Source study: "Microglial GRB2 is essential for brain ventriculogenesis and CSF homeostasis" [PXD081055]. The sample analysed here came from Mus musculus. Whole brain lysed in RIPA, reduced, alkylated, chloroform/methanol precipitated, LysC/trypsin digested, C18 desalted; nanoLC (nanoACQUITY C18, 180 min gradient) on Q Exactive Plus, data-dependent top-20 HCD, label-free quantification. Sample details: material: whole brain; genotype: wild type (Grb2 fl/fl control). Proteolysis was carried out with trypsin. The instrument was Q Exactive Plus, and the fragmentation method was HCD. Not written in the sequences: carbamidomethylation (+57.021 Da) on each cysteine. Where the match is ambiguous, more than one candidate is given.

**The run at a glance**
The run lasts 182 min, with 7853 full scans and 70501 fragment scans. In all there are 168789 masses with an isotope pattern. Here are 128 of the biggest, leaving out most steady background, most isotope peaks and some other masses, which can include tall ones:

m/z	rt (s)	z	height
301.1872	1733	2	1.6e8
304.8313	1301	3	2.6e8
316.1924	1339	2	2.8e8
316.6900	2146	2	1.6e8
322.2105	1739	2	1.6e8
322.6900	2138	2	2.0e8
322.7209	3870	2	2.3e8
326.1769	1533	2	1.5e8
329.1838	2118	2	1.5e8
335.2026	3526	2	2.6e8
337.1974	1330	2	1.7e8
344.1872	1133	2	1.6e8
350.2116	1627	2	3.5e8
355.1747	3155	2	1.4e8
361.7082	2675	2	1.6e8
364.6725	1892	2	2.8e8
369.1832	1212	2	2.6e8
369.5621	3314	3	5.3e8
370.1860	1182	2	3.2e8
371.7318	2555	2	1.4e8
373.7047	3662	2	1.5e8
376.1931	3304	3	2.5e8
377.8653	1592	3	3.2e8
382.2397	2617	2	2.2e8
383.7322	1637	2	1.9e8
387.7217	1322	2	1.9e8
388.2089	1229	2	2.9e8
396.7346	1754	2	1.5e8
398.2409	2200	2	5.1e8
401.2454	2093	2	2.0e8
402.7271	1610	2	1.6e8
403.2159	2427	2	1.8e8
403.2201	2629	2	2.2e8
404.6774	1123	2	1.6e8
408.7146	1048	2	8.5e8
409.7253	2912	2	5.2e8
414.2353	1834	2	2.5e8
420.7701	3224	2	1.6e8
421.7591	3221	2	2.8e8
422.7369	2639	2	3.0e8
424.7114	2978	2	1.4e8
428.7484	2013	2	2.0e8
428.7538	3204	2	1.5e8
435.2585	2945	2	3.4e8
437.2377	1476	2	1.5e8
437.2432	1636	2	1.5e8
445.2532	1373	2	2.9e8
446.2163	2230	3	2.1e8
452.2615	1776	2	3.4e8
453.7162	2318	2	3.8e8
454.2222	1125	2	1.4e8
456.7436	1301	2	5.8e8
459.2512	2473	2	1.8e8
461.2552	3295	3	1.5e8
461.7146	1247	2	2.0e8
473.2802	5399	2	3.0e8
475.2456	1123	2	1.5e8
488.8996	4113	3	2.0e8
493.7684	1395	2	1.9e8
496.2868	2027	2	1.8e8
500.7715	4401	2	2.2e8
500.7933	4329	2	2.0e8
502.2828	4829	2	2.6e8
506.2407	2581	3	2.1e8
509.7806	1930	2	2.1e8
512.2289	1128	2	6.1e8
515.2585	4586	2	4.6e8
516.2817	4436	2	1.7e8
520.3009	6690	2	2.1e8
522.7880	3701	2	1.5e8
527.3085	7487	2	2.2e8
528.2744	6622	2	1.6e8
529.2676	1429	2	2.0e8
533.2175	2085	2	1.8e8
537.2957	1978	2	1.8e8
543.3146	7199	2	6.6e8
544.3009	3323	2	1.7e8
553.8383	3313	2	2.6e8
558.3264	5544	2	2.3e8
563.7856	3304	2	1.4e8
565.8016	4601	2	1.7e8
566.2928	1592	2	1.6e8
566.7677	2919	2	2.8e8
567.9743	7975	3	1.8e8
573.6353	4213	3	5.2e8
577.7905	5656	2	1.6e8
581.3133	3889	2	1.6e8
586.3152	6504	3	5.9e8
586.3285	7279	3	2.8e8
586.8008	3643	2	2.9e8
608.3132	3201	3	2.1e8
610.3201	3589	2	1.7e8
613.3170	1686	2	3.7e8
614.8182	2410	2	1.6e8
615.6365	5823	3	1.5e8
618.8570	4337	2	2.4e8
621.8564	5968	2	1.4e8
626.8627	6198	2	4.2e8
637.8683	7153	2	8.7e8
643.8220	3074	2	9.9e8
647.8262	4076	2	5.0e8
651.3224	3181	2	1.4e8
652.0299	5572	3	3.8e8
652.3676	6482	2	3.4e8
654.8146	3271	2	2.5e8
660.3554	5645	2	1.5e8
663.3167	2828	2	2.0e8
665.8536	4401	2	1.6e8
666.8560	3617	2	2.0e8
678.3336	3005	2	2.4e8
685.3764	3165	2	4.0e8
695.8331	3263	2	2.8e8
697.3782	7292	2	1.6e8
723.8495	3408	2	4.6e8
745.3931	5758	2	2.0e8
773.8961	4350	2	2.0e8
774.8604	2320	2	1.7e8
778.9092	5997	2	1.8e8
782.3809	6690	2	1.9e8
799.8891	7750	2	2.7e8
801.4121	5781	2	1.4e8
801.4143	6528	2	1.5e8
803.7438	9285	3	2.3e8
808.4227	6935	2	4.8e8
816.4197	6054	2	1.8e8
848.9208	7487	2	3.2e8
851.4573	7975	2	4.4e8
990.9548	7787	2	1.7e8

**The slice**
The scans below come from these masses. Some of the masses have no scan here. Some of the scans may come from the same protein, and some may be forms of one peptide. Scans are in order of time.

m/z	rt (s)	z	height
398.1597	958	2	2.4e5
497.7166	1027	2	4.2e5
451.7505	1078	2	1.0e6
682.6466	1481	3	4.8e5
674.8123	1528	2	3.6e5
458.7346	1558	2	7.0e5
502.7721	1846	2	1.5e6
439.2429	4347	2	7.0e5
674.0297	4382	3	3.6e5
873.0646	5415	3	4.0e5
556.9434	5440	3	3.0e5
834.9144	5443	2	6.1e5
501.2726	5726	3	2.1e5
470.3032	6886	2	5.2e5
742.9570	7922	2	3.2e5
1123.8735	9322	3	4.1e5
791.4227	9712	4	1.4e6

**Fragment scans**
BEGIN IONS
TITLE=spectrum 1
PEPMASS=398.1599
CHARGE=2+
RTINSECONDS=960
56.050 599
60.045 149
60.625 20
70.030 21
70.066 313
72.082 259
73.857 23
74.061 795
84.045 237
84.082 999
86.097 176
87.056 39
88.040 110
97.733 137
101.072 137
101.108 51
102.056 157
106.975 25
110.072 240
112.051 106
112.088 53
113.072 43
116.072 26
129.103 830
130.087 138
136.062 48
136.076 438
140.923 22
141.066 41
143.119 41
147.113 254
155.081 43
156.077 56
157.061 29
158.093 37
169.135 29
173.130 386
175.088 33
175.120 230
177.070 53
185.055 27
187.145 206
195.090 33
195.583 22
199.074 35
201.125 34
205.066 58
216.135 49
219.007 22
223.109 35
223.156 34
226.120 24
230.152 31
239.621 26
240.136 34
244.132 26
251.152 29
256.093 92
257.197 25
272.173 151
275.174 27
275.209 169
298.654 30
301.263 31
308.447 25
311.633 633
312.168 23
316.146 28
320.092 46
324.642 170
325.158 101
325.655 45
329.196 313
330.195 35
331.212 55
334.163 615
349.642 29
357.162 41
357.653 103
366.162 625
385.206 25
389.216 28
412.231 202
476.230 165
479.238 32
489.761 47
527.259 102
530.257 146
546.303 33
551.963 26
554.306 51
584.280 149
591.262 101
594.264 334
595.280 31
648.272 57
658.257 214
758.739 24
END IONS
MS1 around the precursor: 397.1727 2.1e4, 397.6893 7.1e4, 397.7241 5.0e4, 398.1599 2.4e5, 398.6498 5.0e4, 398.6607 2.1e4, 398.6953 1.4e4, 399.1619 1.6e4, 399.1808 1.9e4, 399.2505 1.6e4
Suggested sequence: M[+15.9949]GDM[+15.9949]GPR (90%)
From: Paraspeckle component 1 (Pspc1, Q8R326)
Annotated peaks: [(366.162, "prec-CH4SO++"), (70.066, "P immonium"), (329.196, "y3"), (175.120, "y1"), (412.231, "y4-CH4SO"), (324.642, "y6++"), (476.230, "y4"), (272.173, "y2"), (584.280, "y6-CH4SO"), (88.040, "D immonium"), (527.259, "y5-CH4SO"), (591.262, "y5"), (256.093, "b3-CH4SO"), (205.066, "b2"), (648.272, "y6"), (177.070, "a2"), (112.088, "R-NH3 immonium"), (320.092, "b3"), (141.066, "b2-CH4SO"), (158.093, "y1-NH3"), (312.168, "y3-NH3")]

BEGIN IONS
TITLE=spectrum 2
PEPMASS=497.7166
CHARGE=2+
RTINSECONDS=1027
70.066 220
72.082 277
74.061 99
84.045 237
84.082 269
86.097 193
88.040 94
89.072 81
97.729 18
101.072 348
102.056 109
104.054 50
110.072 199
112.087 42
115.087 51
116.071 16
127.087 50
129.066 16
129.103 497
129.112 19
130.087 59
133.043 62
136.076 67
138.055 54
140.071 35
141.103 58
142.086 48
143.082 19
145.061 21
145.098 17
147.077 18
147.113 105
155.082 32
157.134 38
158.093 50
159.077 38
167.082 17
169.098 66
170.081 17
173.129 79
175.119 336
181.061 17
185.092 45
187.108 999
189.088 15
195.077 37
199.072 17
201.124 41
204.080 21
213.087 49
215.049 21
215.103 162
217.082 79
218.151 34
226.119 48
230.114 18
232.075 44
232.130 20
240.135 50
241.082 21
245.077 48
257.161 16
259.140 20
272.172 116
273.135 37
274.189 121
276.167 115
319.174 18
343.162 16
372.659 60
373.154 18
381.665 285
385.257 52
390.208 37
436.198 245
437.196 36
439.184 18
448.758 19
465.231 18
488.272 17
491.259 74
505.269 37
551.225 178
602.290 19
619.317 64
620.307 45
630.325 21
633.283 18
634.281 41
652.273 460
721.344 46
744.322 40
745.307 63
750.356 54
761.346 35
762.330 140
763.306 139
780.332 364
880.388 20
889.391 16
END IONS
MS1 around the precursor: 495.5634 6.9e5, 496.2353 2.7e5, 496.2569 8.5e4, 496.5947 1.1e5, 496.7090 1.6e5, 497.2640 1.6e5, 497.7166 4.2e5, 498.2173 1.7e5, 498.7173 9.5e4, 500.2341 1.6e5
Suggested sequence: DVQTDCTR (99%)
From: Phosphatidylinositol 4,5-bisphosphate 5-phosphatase A (Inpp5j, P59644)
Annotated peaks: [(187.108, "a2"), (652.273, "y5"), (780.332, "y6"), (101.072, "Q immonium"), (175.119, "y1"), (381.665, "y6-H2O++"), (72.082, "V immonium"), (436.198, "y3"), (84.045, "Q-NH3 immonium"), (551.225, "y4"), (215.103, "b2"), (763.306, "y6-NH3"), (276.167, "y2"), (74.061, "T immonium"), (88.040, "a1"), (217.082, "int. TD"), (133.043, "C(cam) immonium"), (158.093, "y1-NH3"), (112.087, "R-NH3 immonium"), (259.140, "y2-NH3"), (129.112, "R immonium"), (230.114, "int. QT"), (199.072, "int. TD-H2O"), (343.162, "b3"), (189.088, "int. TD-CO")]

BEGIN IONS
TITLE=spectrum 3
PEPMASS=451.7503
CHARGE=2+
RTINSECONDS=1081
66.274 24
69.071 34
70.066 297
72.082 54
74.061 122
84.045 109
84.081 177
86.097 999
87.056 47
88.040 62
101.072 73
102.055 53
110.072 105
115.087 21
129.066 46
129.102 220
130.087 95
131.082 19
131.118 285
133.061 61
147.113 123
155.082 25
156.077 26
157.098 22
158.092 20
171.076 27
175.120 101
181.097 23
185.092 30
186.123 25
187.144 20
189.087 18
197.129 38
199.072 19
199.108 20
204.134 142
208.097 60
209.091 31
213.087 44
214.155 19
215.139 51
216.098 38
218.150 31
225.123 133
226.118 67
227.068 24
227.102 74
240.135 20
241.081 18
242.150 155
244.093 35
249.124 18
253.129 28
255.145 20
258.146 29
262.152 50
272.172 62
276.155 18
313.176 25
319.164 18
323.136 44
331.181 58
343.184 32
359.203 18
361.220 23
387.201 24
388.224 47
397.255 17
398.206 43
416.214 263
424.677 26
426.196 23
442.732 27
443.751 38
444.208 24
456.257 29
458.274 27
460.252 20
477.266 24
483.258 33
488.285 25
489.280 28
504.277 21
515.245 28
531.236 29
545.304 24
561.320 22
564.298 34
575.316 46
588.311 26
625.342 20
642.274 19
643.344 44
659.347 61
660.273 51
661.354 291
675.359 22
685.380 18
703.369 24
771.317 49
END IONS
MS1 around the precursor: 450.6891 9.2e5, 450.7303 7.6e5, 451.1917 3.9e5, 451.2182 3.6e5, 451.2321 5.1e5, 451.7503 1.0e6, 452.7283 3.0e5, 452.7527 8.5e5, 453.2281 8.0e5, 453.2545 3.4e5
Suggested sequence: LQPSSTAAK (99%)
From: Corrinoid adenosyltransferase MMAB (Mmab, Q9D273)
Annotated peaks: [(86.097, "L/I immonium"), (70.066, "P immonium"), (661.354, "y7"), (129.102, "y1-H2O"), (84.081, "K-NH3 immonium"), (242.150, "b2"), (225.123, "b2-NH3"), (147.113, "y1"), (74.061, "T immonium"), (84.045, "Q-NH3 immonium"), (130.087, "y1-NH3"), (101.072, "Q immonium"), (331.181, "y7++"), (643.344, "y7-H2O"), (564.298, "y6"), (218.150, "y2"), (515.245, "int. PSSTAA"), (477.266, "y5"), (444.208, "int. PSSTA"), (214.155, "a2")]

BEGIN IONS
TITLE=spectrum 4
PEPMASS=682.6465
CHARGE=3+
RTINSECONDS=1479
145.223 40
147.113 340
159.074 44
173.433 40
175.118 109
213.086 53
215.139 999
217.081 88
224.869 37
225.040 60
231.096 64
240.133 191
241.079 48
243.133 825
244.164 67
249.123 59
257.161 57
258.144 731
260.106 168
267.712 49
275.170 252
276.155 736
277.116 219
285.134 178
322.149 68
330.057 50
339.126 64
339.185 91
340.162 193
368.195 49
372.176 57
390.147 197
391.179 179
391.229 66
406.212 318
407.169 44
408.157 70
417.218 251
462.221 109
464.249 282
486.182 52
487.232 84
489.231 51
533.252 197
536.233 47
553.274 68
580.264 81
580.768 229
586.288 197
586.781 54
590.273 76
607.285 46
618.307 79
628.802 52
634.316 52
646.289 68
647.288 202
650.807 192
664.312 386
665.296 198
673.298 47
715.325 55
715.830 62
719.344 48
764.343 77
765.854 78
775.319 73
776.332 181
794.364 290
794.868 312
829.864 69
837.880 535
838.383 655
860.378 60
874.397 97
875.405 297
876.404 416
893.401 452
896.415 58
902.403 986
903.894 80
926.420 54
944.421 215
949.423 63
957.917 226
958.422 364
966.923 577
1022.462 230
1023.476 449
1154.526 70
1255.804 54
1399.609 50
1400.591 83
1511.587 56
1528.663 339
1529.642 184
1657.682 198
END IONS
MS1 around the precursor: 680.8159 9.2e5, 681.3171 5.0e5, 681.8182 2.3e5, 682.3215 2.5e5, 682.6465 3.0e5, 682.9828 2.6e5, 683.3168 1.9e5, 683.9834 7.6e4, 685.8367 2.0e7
Suggested sequence: IEESGTEEARPEGQAADEK (99%)
From: SWI/SNF complex subunit SMARCC2 (Smarcc2, Q6PDG5)
Annotated peaks: [(215.139, "a2"), (902.403, "y17++"), (243.133, "b2"), (276.155, "y2"), (258.144, "y2-H2O"), (838.383, "y16++ 13C"), (966.923, "y18++"), (837.880, "y16++"), (893.401, "y17-H2O++"), (958.422, "y18-H2O++ 13C"), (147.113, "y1"), (794.868, "y15++ 13C"), (794.364, "y15++"), (957.917, "y18-H2O++"), (944.421, "y9"), (586.288, "y11++"), (533.252, "y5"), (650.807, "y12++"), (391.179, "y3"), (462.221, "y4"), (217.081, "int. ES"), (765.854, "y14++"), (231.096, "int. TE"), (715.830, "y13++ 13C"), (372.176, "b3"), (715.325, "y13++"), (926.420, "y9-H2O"), (213.086, "int. TE-H2O"), (159.074, "int. GT")]

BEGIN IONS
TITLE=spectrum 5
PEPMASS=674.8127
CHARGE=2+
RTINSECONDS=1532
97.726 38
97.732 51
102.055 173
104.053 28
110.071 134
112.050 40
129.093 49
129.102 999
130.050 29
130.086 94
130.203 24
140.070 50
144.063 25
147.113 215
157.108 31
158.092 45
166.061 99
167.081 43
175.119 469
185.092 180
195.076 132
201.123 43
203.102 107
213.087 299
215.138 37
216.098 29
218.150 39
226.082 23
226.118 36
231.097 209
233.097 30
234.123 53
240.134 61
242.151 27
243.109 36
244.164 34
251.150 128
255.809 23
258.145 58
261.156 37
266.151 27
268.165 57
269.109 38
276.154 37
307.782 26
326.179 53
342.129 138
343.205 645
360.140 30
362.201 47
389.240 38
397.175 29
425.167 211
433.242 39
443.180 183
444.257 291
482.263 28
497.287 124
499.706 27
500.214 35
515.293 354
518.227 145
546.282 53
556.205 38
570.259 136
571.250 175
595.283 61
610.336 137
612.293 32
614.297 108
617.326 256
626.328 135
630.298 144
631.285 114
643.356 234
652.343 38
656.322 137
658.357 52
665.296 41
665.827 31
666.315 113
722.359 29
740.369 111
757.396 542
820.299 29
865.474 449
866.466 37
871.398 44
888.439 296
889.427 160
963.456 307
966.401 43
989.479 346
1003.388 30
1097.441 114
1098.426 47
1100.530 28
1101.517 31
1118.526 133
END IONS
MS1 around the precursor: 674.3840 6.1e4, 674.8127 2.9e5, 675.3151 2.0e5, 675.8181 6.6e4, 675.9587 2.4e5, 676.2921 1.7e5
Suggested sequence: ETETMNQATPAR (99%)
From: Isoform 2 of Calcium-dependent secretion activator 2 (Cadps2, Q8BYR5-2) (or a close relative)
Annotated peaks: [(343.205, "y3"), (757.396, "y7"), (175.119, "y1"), (515.293, "y5"), (989.479, "y9"), (213.087, "b2-H2O"), (888.439, "y8"), (444.257, "y4"), (643.356, "y6"), (231.097, "b2"), (443.180, "b4-H2O"), (102.055, "a1"), (342.129, "b3-H2O"), (626.328, "y6-NH3"), (1118.526, "y10"), (497.287, "y5-H2O"), (740.369, "y7-NH3"), (203.102, "a2"), (326.179, "y3-NH3"), (158.092, "y1-NH3"), (871.398, "y8-NH3"), (243.109, "int. NQ"), (157.108, "y1-H2O"), (360.140, "b3"), (233.097, "int. TM"), (104.053, "M immonium")]

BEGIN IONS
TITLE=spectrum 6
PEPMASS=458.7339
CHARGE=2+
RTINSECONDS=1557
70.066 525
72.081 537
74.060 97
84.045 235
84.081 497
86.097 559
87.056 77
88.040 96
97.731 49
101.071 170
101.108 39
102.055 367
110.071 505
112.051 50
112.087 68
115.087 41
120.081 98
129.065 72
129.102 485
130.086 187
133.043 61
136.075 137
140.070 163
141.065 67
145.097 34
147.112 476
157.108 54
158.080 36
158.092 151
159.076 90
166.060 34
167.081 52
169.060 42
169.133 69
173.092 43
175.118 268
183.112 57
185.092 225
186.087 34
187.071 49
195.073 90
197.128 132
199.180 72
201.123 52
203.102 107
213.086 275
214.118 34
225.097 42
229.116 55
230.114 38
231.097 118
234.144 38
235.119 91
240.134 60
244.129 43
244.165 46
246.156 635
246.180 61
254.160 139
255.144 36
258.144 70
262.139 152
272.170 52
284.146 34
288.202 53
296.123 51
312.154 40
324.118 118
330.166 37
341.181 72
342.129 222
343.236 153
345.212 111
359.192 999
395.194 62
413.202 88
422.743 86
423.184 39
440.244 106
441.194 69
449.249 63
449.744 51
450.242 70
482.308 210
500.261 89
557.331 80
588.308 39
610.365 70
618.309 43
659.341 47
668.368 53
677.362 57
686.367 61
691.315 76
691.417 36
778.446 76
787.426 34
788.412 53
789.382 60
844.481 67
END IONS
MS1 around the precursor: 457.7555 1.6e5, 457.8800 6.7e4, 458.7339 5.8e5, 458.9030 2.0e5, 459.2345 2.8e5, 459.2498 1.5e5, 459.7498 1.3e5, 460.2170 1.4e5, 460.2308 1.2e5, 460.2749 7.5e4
Suggested sequence: ETEVVPDK (99%)
From: Trophoblast glycoprotein (Tpbg, Q9Z0L0)
Annotated peaks: [(359.192, "y3"), (72.081, "V immonium"), (70.066, "P immonium"), (84.081, "K-NH3 immonium"), (129.102, "y1-H2O"), (147.112, "y1"), (102.055, "a1"), (213.086, "b2-H2O"), (84.045, "E-H2O immonium"), (342.129, "b3-H2O"), (130.086, "y1-NH3"), (262.139, "y2"), (231.097, "b2"), (203.102, "a2"), (74.060, "T immonium"), (88.040, "D immonium"), (557.331, "y5"), (341.181, "y3-H2O"), (441.194, "b4-H2O"), (686.367, "y6"), (244.129, "y2-H2O"), (312.154, "int. VPD"), (101.108, "K immonium"), (330.166, "int. TEV")]

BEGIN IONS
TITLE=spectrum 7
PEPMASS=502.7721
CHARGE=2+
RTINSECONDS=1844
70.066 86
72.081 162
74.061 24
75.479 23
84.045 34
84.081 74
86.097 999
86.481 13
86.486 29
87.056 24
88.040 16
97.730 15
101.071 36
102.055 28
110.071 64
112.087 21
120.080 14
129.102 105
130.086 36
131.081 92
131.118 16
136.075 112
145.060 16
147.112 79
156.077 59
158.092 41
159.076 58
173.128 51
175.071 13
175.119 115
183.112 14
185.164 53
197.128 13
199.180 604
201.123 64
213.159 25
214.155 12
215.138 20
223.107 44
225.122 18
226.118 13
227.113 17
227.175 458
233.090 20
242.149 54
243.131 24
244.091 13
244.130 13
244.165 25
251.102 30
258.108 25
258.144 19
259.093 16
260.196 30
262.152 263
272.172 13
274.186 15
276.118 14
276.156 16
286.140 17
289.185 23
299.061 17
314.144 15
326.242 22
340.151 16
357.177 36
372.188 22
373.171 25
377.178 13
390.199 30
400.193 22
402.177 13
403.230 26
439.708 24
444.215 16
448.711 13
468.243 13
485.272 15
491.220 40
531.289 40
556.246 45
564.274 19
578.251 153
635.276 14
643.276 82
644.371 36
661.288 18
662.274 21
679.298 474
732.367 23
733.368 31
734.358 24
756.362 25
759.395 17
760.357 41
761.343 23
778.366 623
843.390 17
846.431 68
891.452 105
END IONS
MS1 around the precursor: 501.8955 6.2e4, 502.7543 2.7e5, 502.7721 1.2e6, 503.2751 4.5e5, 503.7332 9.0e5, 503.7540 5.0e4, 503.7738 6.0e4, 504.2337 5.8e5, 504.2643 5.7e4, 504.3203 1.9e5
Suggested sequence: ILVTSNDSR (99%)
From: WD repeat-containing protein 44 (Wdr44, Q6NVE8)
Annotated peaks: [(86.097, "L/I immonium"), (778.366, "y7"), (199.180, "a2"), (679.298, "y6"), (227.175, "b2"), (262.152, "y2"), (72.081, "V immonium"), (578.251, "y5"), (175.119, "y1"), (891.452, "y8"), (201.123, "int. VT"), (185.164, "int. LV-CO"), (173.128, "int. VT-CO"), (760.357, "y7-H2O"), (158.092, "y1-NH3"), (491.220, "y4"), (213.159, "int. LV"), (87.056, "N immonium"), (74.061, "T immonium"), (761.343, "y7-NH3"), (326.242, "b3"), (662.274, "y6-NH3"), (112.087, "R-NH3 immonium"), (661.288, "y6-H2O"), (340.151, "y6++"), (88.040, "D immonium"), (183.112, "int. VT-H2O"), (377.178, "y3")]

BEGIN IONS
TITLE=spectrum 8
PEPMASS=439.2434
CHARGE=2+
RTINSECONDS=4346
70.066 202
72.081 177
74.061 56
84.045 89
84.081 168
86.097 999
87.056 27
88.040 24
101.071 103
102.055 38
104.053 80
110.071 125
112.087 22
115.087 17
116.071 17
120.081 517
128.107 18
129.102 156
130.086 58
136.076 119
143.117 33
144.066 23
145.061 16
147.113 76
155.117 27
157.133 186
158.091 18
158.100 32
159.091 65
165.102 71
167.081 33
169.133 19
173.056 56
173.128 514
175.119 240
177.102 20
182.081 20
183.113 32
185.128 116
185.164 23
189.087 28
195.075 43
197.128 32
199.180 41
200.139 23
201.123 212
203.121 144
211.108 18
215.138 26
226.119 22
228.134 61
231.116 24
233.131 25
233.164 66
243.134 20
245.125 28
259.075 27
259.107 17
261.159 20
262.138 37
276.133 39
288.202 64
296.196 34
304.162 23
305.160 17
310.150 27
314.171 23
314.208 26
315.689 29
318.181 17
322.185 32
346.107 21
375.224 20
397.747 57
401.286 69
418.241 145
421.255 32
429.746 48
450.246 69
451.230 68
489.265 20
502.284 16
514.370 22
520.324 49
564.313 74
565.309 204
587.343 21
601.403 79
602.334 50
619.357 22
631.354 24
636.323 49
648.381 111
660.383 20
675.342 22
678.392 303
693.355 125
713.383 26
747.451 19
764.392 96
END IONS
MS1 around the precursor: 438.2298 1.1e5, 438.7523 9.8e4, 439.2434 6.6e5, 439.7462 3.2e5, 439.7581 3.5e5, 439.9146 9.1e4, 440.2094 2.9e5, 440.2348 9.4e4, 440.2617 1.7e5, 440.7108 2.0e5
Suggested sequence: LAELFER (99%)
From: Sorting nexin-32 (Snx32, Q80ZJ7)
Annotated peaks: [(86.097, "L/I immonium"), (120.081, "F immonium"), (175.119, "y1"), (157.133, "a2"), (693.355, "y5"), (185.128, "b2"), (764.392, "y6"), (84.045, "E-H2O immonium"), (564.313, "y4"), (451.230, "y3"), (102.055, "E immonium"), (304.162, "y2"), (314.171, "b3"), (675.342, "y5-H2O"), (112.087, "R-NH3 immonium"), (158.091, "y1-NH3")]

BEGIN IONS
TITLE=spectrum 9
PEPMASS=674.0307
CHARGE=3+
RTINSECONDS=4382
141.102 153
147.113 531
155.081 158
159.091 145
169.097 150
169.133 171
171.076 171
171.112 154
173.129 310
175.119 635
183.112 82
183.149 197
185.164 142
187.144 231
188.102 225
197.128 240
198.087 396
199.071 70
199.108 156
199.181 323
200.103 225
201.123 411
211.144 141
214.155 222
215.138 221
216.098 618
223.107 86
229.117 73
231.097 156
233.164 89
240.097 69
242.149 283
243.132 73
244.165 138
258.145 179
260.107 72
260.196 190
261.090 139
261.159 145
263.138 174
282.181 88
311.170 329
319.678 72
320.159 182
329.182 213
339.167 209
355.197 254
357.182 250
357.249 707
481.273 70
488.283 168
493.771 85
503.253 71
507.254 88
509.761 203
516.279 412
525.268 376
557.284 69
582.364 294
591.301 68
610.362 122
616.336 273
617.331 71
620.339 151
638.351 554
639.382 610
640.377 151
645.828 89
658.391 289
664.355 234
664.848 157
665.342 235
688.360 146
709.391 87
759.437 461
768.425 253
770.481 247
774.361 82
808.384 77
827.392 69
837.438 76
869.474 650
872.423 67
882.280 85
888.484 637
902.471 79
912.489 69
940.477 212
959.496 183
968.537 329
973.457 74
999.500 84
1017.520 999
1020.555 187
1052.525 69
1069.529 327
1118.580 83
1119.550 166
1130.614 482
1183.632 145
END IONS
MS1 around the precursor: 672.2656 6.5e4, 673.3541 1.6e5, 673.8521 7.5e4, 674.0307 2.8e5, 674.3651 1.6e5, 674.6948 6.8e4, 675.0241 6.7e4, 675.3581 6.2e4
Suggested sequence: PTSAPAIAQSQVTEGPGAPIK (99%)
From: Protein 4.1 (Epb41, P48193)
Annotated peaks: [(357.249, "y3"), (869.474, "y9"), (639.382, "y7"), (638.351, "b7"), (147.113, "y1"), (525.268, "b6"), (968.537, "y10"), (582.364, "y6"), (768.425, "y8"), (357.182, "b4"), (329.182, "a4"), (339.167, "b4-H2O"), (260.196, "y2"), (258.145, "a3"), (199.108, "b2"), (171.112, "a2"), (620.339, "b7-H2O"), (1183.632, "y12"), (282.181, "int. PAI"), (507.254, "b6-H2O"), (709.391, "b8"), (902.471, "y19-H2O++"), (837.438, "b9"), (481.273, "int. PAIAQ"), (1052.525, "b11")]

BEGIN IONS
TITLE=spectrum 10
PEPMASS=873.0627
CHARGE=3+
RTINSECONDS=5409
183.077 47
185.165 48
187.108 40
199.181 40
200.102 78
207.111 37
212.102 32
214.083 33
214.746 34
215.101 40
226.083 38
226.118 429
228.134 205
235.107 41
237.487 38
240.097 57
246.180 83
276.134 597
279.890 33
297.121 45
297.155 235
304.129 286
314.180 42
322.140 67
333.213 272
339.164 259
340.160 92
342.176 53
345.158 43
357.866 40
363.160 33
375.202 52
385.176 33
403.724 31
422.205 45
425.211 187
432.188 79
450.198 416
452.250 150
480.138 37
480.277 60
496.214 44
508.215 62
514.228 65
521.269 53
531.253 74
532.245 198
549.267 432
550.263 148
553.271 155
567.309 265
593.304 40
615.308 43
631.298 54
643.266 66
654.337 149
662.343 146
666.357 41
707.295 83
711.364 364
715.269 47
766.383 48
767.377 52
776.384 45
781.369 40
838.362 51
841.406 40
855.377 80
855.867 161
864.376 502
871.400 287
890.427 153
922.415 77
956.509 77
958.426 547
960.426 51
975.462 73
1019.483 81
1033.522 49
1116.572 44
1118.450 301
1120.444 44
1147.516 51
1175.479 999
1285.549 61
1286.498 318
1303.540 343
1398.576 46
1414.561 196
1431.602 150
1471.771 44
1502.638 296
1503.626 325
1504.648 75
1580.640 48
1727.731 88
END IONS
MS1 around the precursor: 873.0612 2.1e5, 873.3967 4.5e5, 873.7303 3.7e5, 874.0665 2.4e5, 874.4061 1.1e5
Suggested sequence: SSFQVLNNPQAQQGCSCGSSFSVK (99%)
From: Iron-sulfur cluster assembly 2 homolog, mitochondrial (Isca2, Q9DCB8)
Annotated peaks: [(1175.479, "y11"), (276.134, "int. FQ"), (958.426, "y9"), (864.376, "y16++"), (549.267, "b5"), (226.118, "int. PQ"), (450.198, "b4"), (711.364, "y7"), (1303.540, "y12"), (1286.498, "y12-NH3"), (1118.450, "y10"), (1502.638, "y14"), (871.400, "y8"), (304.129, "b3-H2O"), (333.213, "y3"), (567.309, "y5"), (297.155, "int. PQA"), (228.134, "int. QV"), (532.245, "b5-NH3"), (1414.561, "y13-NH3"), (425.211, "int. PQAQ"), (855.867, "y16-NH3++"), (553.271, "int. PQAQQ"), (890.427, "b8"), (1431.602, "y13"), (654.337, "y6"), (662.343, "b6"), (340.160, "int. NPQ"), (1727.731, "y16"), (707.295, "y13-H2O++"), (246.180, "y2"), (855.377, "y16-H2O++"), (432.188, "b4-H2O"), (200.102, "int. QA"), (531.253, "b5-H2O"), (322.140, "b3"), (643.266, "y12-H2O++"), (1285.549, "y12-H2O"), (480.277, "y4"), (521.269, "a5"), (342.176, "int. LNN"), (375.202, "int. FQV"), (776.384, "b7"), (422.205, "a4"), (235.107, "int. SF"), (187.108, "int. SV"), (207.111, "int. SF-CO"), (212.102, "int. NP")]

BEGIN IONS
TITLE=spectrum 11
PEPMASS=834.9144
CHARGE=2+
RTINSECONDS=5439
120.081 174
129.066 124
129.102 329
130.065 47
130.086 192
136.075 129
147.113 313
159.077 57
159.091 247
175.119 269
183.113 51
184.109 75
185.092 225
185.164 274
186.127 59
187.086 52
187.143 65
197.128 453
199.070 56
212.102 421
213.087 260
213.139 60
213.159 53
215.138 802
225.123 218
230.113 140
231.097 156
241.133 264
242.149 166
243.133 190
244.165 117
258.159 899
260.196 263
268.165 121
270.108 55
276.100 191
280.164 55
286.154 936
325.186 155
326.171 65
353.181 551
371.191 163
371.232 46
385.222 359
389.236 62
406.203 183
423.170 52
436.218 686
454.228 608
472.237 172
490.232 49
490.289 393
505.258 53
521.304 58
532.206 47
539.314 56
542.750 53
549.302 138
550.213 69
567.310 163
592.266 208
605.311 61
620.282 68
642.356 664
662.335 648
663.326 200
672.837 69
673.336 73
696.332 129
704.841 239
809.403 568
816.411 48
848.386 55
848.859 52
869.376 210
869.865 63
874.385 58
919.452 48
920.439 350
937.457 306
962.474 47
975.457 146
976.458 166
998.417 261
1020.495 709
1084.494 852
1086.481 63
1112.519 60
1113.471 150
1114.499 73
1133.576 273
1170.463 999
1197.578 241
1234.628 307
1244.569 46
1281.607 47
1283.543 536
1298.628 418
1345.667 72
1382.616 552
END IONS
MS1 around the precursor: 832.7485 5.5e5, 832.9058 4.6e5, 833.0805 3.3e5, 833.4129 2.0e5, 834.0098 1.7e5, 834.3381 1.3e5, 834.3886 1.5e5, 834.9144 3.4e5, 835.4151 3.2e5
Suggested sequence: EIQTIM[+15.9949]QFGDTEIK (99%)
From: Heat shock 70 kDa protein 12A (Hspa12a, Q8K0U4)
Annotated peaks: [(1084.494, "y9"), (215.138, "a2"), (1020.495, "y9-CH4SO"), (662.335, "y6"), (454.228, "b4-H2O"), (809.403, "y7"), (353.181, "b3-H2O"), (1298.628, "y11"), (490.289, "y4"), (920.439, "y8-NH3"), (129.102, "y1-H2O"), (147.113, "y1"), (1234.628, "y11-CH4SO"), (937.457, "y8"), (1133.576, "y10-CH4SO"), (260.196, "y2"), (1197.578, "y10"), (704.841, "y12-H2O++"), (225.123, "b2-H2O"), (130.086, "y1-NH3"), (243.133, "b2"), (120.081, "F immonium"), (472.237, "b4"), (567.310, "b5-H2O"), (371.191, "b3"), (389.236, "y3"), (605.311, "y5"), (542.750, "y9++"), (423.170, "int. M[+15.9949]QF"), (490.232, "int. QTIM[+15.9949]"), (919.452, "y8-H2O"), (1281.607, "y11-NH3"), (371.232, "y3-H2O")]
Another precursor seems to contribute: WVVIGDENYGEGSSR (2+), giving y1 175.119, b2 286.154, b3 385.222, y4 406.203, y6 592.266, y8 869.376, y9 998.417, y11 1170.463, y12 1283.543, y13 1382.616

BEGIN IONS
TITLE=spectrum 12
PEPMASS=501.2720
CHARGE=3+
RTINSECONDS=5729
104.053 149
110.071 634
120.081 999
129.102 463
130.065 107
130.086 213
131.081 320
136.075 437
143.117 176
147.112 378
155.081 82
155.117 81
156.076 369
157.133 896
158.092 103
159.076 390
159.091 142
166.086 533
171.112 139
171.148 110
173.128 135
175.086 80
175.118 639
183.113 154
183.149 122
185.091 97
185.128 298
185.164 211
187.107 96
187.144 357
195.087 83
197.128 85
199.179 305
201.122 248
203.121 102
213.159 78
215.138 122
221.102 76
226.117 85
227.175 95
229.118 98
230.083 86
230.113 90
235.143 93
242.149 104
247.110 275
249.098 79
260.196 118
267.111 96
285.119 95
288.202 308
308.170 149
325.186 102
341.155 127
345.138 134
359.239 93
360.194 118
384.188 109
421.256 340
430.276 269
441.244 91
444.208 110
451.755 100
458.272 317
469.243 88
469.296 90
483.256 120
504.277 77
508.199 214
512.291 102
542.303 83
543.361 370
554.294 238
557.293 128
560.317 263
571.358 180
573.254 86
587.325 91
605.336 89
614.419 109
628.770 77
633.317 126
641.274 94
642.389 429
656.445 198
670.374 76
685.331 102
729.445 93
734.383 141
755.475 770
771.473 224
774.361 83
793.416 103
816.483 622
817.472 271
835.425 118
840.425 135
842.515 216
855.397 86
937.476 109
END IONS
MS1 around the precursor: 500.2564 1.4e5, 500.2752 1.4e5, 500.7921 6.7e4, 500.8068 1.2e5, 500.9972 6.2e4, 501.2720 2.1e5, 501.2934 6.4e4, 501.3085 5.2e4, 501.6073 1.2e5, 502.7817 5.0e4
Suggested sequence: HGLLPSETIAVVEH (90%)
From: Pyridoxal phosphate homeostasis protein (Plpbp, Q9Z2Y8)
Annotated peaks: [(110.071, "H immonium"), (156.076, "y1"), (421.256, "b4"), (554.294, "y5"), (308.170, "b3"), (734.383, "b7"), (483.256, "y4"), (835.425, "b8"), (384.188, "y3"), (325.186, "y6-H2O++"), (267.111, "y2-H2O"), (285.119, "y2"), (587.325, "b6-H2O"), (605.336, "b6"), (195.087, "b2")]

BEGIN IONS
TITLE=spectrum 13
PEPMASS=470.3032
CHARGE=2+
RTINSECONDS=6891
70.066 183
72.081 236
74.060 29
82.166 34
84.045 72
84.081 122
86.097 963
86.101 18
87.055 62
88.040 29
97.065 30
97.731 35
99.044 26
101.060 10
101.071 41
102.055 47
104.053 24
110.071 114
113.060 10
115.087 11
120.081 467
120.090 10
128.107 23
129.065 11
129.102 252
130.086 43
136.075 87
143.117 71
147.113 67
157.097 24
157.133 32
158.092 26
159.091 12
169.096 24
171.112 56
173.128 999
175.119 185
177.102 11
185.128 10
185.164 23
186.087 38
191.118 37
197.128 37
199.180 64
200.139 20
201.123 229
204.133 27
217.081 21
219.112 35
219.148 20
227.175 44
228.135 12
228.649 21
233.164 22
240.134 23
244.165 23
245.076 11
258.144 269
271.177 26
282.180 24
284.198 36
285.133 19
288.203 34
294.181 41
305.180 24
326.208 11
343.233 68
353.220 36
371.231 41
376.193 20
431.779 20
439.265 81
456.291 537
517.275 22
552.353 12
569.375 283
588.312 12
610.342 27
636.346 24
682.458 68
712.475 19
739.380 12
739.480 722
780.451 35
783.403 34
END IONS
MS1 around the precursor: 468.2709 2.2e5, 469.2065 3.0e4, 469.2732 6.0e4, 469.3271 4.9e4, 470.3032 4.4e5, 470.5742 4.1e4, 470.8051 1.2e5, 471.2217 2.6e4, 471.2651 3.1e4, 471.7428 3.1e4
Suggested sequence: SLGLLPALR (99%)
From: Phosphatidylinositol 4,5-bisphosphate 5-phosphatase A (Inpp5j, P59644)
Annotated peaks: [(173.128, "a2"), (86.097, "L/I immonium"), (739.480, "y7"), (456.291, "y4"), (569.375, "y5"), (258.144, "b3"), (201.123, "b2"), (175.119, "y1"), (70.066, "P immonium"), (439.265, "y4-NH3"), (143.117, "int. LG-CO"), (343.233, "a4"), (682.458, "y6"), (199.180, "int. LL-CO"), (171.112, "int. LG"), (227.175, "int. LL"), (371.231, "b4"), (353.220, "b4-H2O"), (284.198, "int. LGL"), (288.203, "y2"), (157.133, "int. AL-CO"), (271.177, "y2-NH3"), (158.092, "y1-NH3"), (282.180, "int. LPA"), (169.096, "int. PA"), (240.134, "b3-H2O"), (228.649, "y4++"), (552.353, "y5-NH3"), (185.128, "int. AL")]

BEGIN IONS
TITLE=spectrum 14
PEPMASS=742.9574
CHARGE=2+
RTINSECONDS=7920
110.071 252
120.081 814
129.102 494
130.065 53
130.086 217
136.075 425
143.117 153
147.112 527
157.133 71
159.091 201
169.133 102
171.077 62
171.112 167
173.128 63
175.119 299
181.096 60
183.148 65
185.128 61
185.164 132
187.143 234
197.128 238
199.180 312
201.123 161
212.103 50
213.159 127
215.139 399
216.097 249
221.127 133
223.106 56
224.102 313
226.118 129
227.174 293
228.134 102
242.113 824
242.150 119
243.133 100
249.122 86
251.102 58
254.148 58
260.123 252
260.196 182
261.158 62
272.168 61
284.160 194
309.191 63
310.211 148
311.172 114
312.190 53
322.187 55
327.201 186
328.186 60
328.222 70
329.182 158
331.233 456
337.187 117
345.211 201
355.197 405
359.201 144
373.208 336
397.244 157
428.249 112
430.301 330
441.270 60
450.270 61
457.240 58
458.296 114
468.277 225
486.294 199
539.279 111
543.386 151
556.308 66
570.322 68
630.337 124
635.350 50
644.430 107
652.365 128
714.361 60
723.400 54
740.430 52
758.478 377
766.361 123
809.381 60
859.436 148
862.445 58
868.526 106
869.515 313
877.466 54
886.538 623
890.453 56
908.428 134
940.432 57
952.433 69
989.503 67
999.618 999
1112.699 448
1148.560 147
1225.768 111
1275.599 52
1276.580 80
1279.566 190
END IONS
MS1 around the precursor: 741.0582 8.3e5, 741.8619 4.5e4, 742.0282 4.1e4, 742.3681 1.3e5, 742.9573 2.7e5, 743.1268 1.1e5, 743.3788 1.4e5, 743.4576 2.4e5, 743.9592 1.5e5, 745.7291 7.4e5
Suggested sequence: ASTLLLQNTLVALK (99%)
From: Sorting nexin-32 (Snx32, Q80ZJ7)
Annotated peaks: [(999.618, "y9"), (242.113, "b3-H2O"), (886.538, "y8"), (147.112, "y1"), (129.102, "y1-H2O"), (331.233, "y3"), (1112.699, "y10"), (355.197, "b4-H2O"), (758.478, "y7"), (373.208, "b4"), (430.301, "y4"), (869.515, "y8-NH3"), (260.123, "b3"), (468.277, "b5-H2O"), (130.086, "y1-NH3"), (345.211, "a4"), (486.294, "b5"), (260.196, "y2"), (329.182, "int. NTL"), (543.386, "y5"), (310.211, "int. TLL-H2O"), (458.296, "a5"), (311.172, "int. NTL-H2O"), (428.249, "int. NTLV"), (644.430, "y6"), (868.526, "y8-H2O"), (328.222, "int. TLL"), (457.240, "int. LQNT")]

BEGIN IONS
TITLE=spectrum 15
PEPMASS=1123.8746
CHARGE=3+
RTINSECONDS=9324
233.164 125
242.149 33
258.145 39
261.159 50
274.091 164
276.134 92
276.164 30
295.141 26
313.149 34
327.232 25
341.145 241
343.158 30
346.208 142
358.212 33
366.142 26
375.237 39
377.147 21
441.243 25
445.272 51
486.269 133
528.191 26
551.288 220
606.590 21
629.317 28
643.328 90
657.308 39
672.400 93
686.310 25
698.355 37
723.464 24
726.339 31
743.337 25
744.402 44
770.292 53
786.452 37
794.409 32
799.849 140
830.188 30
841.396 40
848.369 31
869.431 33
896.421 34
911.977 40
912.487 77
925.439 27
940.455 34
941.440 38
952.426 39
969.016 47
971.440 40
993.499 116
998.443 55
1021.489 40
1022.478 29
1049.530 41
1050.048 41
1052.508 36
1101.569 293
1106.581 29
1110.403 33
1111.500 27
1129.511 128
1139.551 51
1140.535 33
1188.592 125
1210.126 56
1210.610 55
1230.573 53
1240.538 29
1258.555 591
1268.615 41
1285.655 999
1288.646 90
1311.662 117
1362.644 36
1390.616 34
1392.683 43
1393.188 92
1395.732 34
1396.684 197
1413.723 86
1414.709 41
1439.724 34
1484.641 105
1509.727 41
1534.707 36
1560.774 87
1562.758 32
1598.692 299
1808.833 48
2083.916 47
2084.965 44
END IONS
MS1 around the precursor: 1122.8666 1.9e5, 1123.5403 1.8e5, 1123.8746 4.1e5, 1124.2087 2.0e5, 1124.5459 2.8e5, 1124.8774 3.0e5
Suggested sequence: no confident match

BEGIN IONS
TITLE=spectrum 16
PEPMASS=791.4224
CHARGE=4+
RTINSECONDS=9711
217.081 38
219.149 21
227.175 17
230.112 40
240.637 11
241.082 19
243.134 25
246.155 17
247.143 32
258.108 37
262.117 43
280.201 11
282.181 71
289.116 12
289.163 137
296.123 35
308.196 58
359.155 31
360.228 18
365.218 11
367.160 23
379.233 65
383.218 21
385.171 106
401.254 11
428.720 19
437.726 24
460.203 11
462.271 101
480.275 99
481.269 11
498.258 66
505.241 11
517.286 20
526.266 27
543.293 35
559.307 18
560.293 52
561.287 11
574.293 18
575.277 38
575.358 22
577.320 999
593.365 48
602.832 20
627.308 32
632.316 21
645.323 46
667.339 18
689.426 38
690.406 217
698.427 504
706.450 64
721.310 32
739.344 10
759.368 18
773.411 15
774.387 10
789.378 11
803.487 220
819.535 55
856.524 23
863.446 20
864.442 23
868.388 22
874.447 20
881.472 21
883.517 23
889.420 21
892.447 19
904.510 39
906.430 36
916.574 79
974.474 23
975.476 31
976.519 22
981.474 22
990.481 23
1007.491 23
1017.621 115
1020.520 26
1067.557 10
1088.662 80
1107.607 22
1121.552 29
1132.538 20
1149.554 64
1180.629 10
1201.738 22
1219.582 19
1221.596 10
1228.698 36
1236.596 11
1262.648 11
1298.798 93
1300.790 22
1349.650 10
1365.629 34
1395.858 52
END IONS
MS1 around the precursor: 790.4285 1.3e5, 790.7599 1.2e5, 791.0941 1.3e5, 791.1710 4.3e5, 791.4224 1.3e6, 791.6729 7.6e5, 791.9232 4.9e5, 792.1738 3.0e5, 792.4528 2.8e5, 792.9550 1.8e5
Suggested sequence: unknown

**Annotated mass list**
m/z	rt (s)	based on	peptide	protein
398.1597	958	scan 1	M[+15.9949]GDM[+15.9949]GPR	Pspc1
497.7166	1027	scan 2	DVQTDCTR	Inpp5j
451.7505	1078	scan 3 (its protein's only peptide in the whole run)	LQPSSTAAK	Mmab (rests on one peptide)
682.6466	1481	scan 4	IEESGTEEARPEGQAADEK	Smarcc2
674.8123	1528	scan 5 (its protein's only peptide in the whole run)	ETETMNQATPAR	Cadps2 (or a close relative) (rests on one peptide)
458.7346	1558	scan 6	ETEVVPDK	Tpbg
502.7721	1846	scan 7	ILVTSNDSR	Wdr44
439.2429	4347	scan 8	LAELFER	Snx32
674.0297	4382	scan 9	PTSAPAIAQSQVTEGPGAPIK	Epb41
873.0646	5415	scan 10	SSFQVLNNPQAQQGCSCGSSFSVK	Isca2
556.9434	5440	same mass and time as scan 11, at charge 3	EIQTIM[+15.9949]QFGDTEIK	Hspa12a
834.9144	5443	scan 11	EIQTIM[+15.9949]QFGDTEIK	Hspa12a
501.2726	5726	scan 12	HGLLPSETIAVVEH	Plpbp
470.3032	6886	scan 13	SLGLLPALR	Inpp5j
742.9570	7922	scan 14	ASTLLLQNTLVALK	Snx32
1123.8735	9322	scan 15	unknown	-
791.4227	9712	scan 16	unknown	-

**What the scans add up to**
- Scans 2 and 13: 2 peptides of Phosphatidylinositol 4,5-bisphosphate 5-phosphatase A (Inpp5j, P59644). These scans cover residues 520-527 and 954-962 of its 1003 residues.
- Scans 8 and 14: 2 peptides of Sorting nexin-32 (Snx32, Q80ZJ7). These scans cover residues 268-274 and 388-401 of its 404 residues.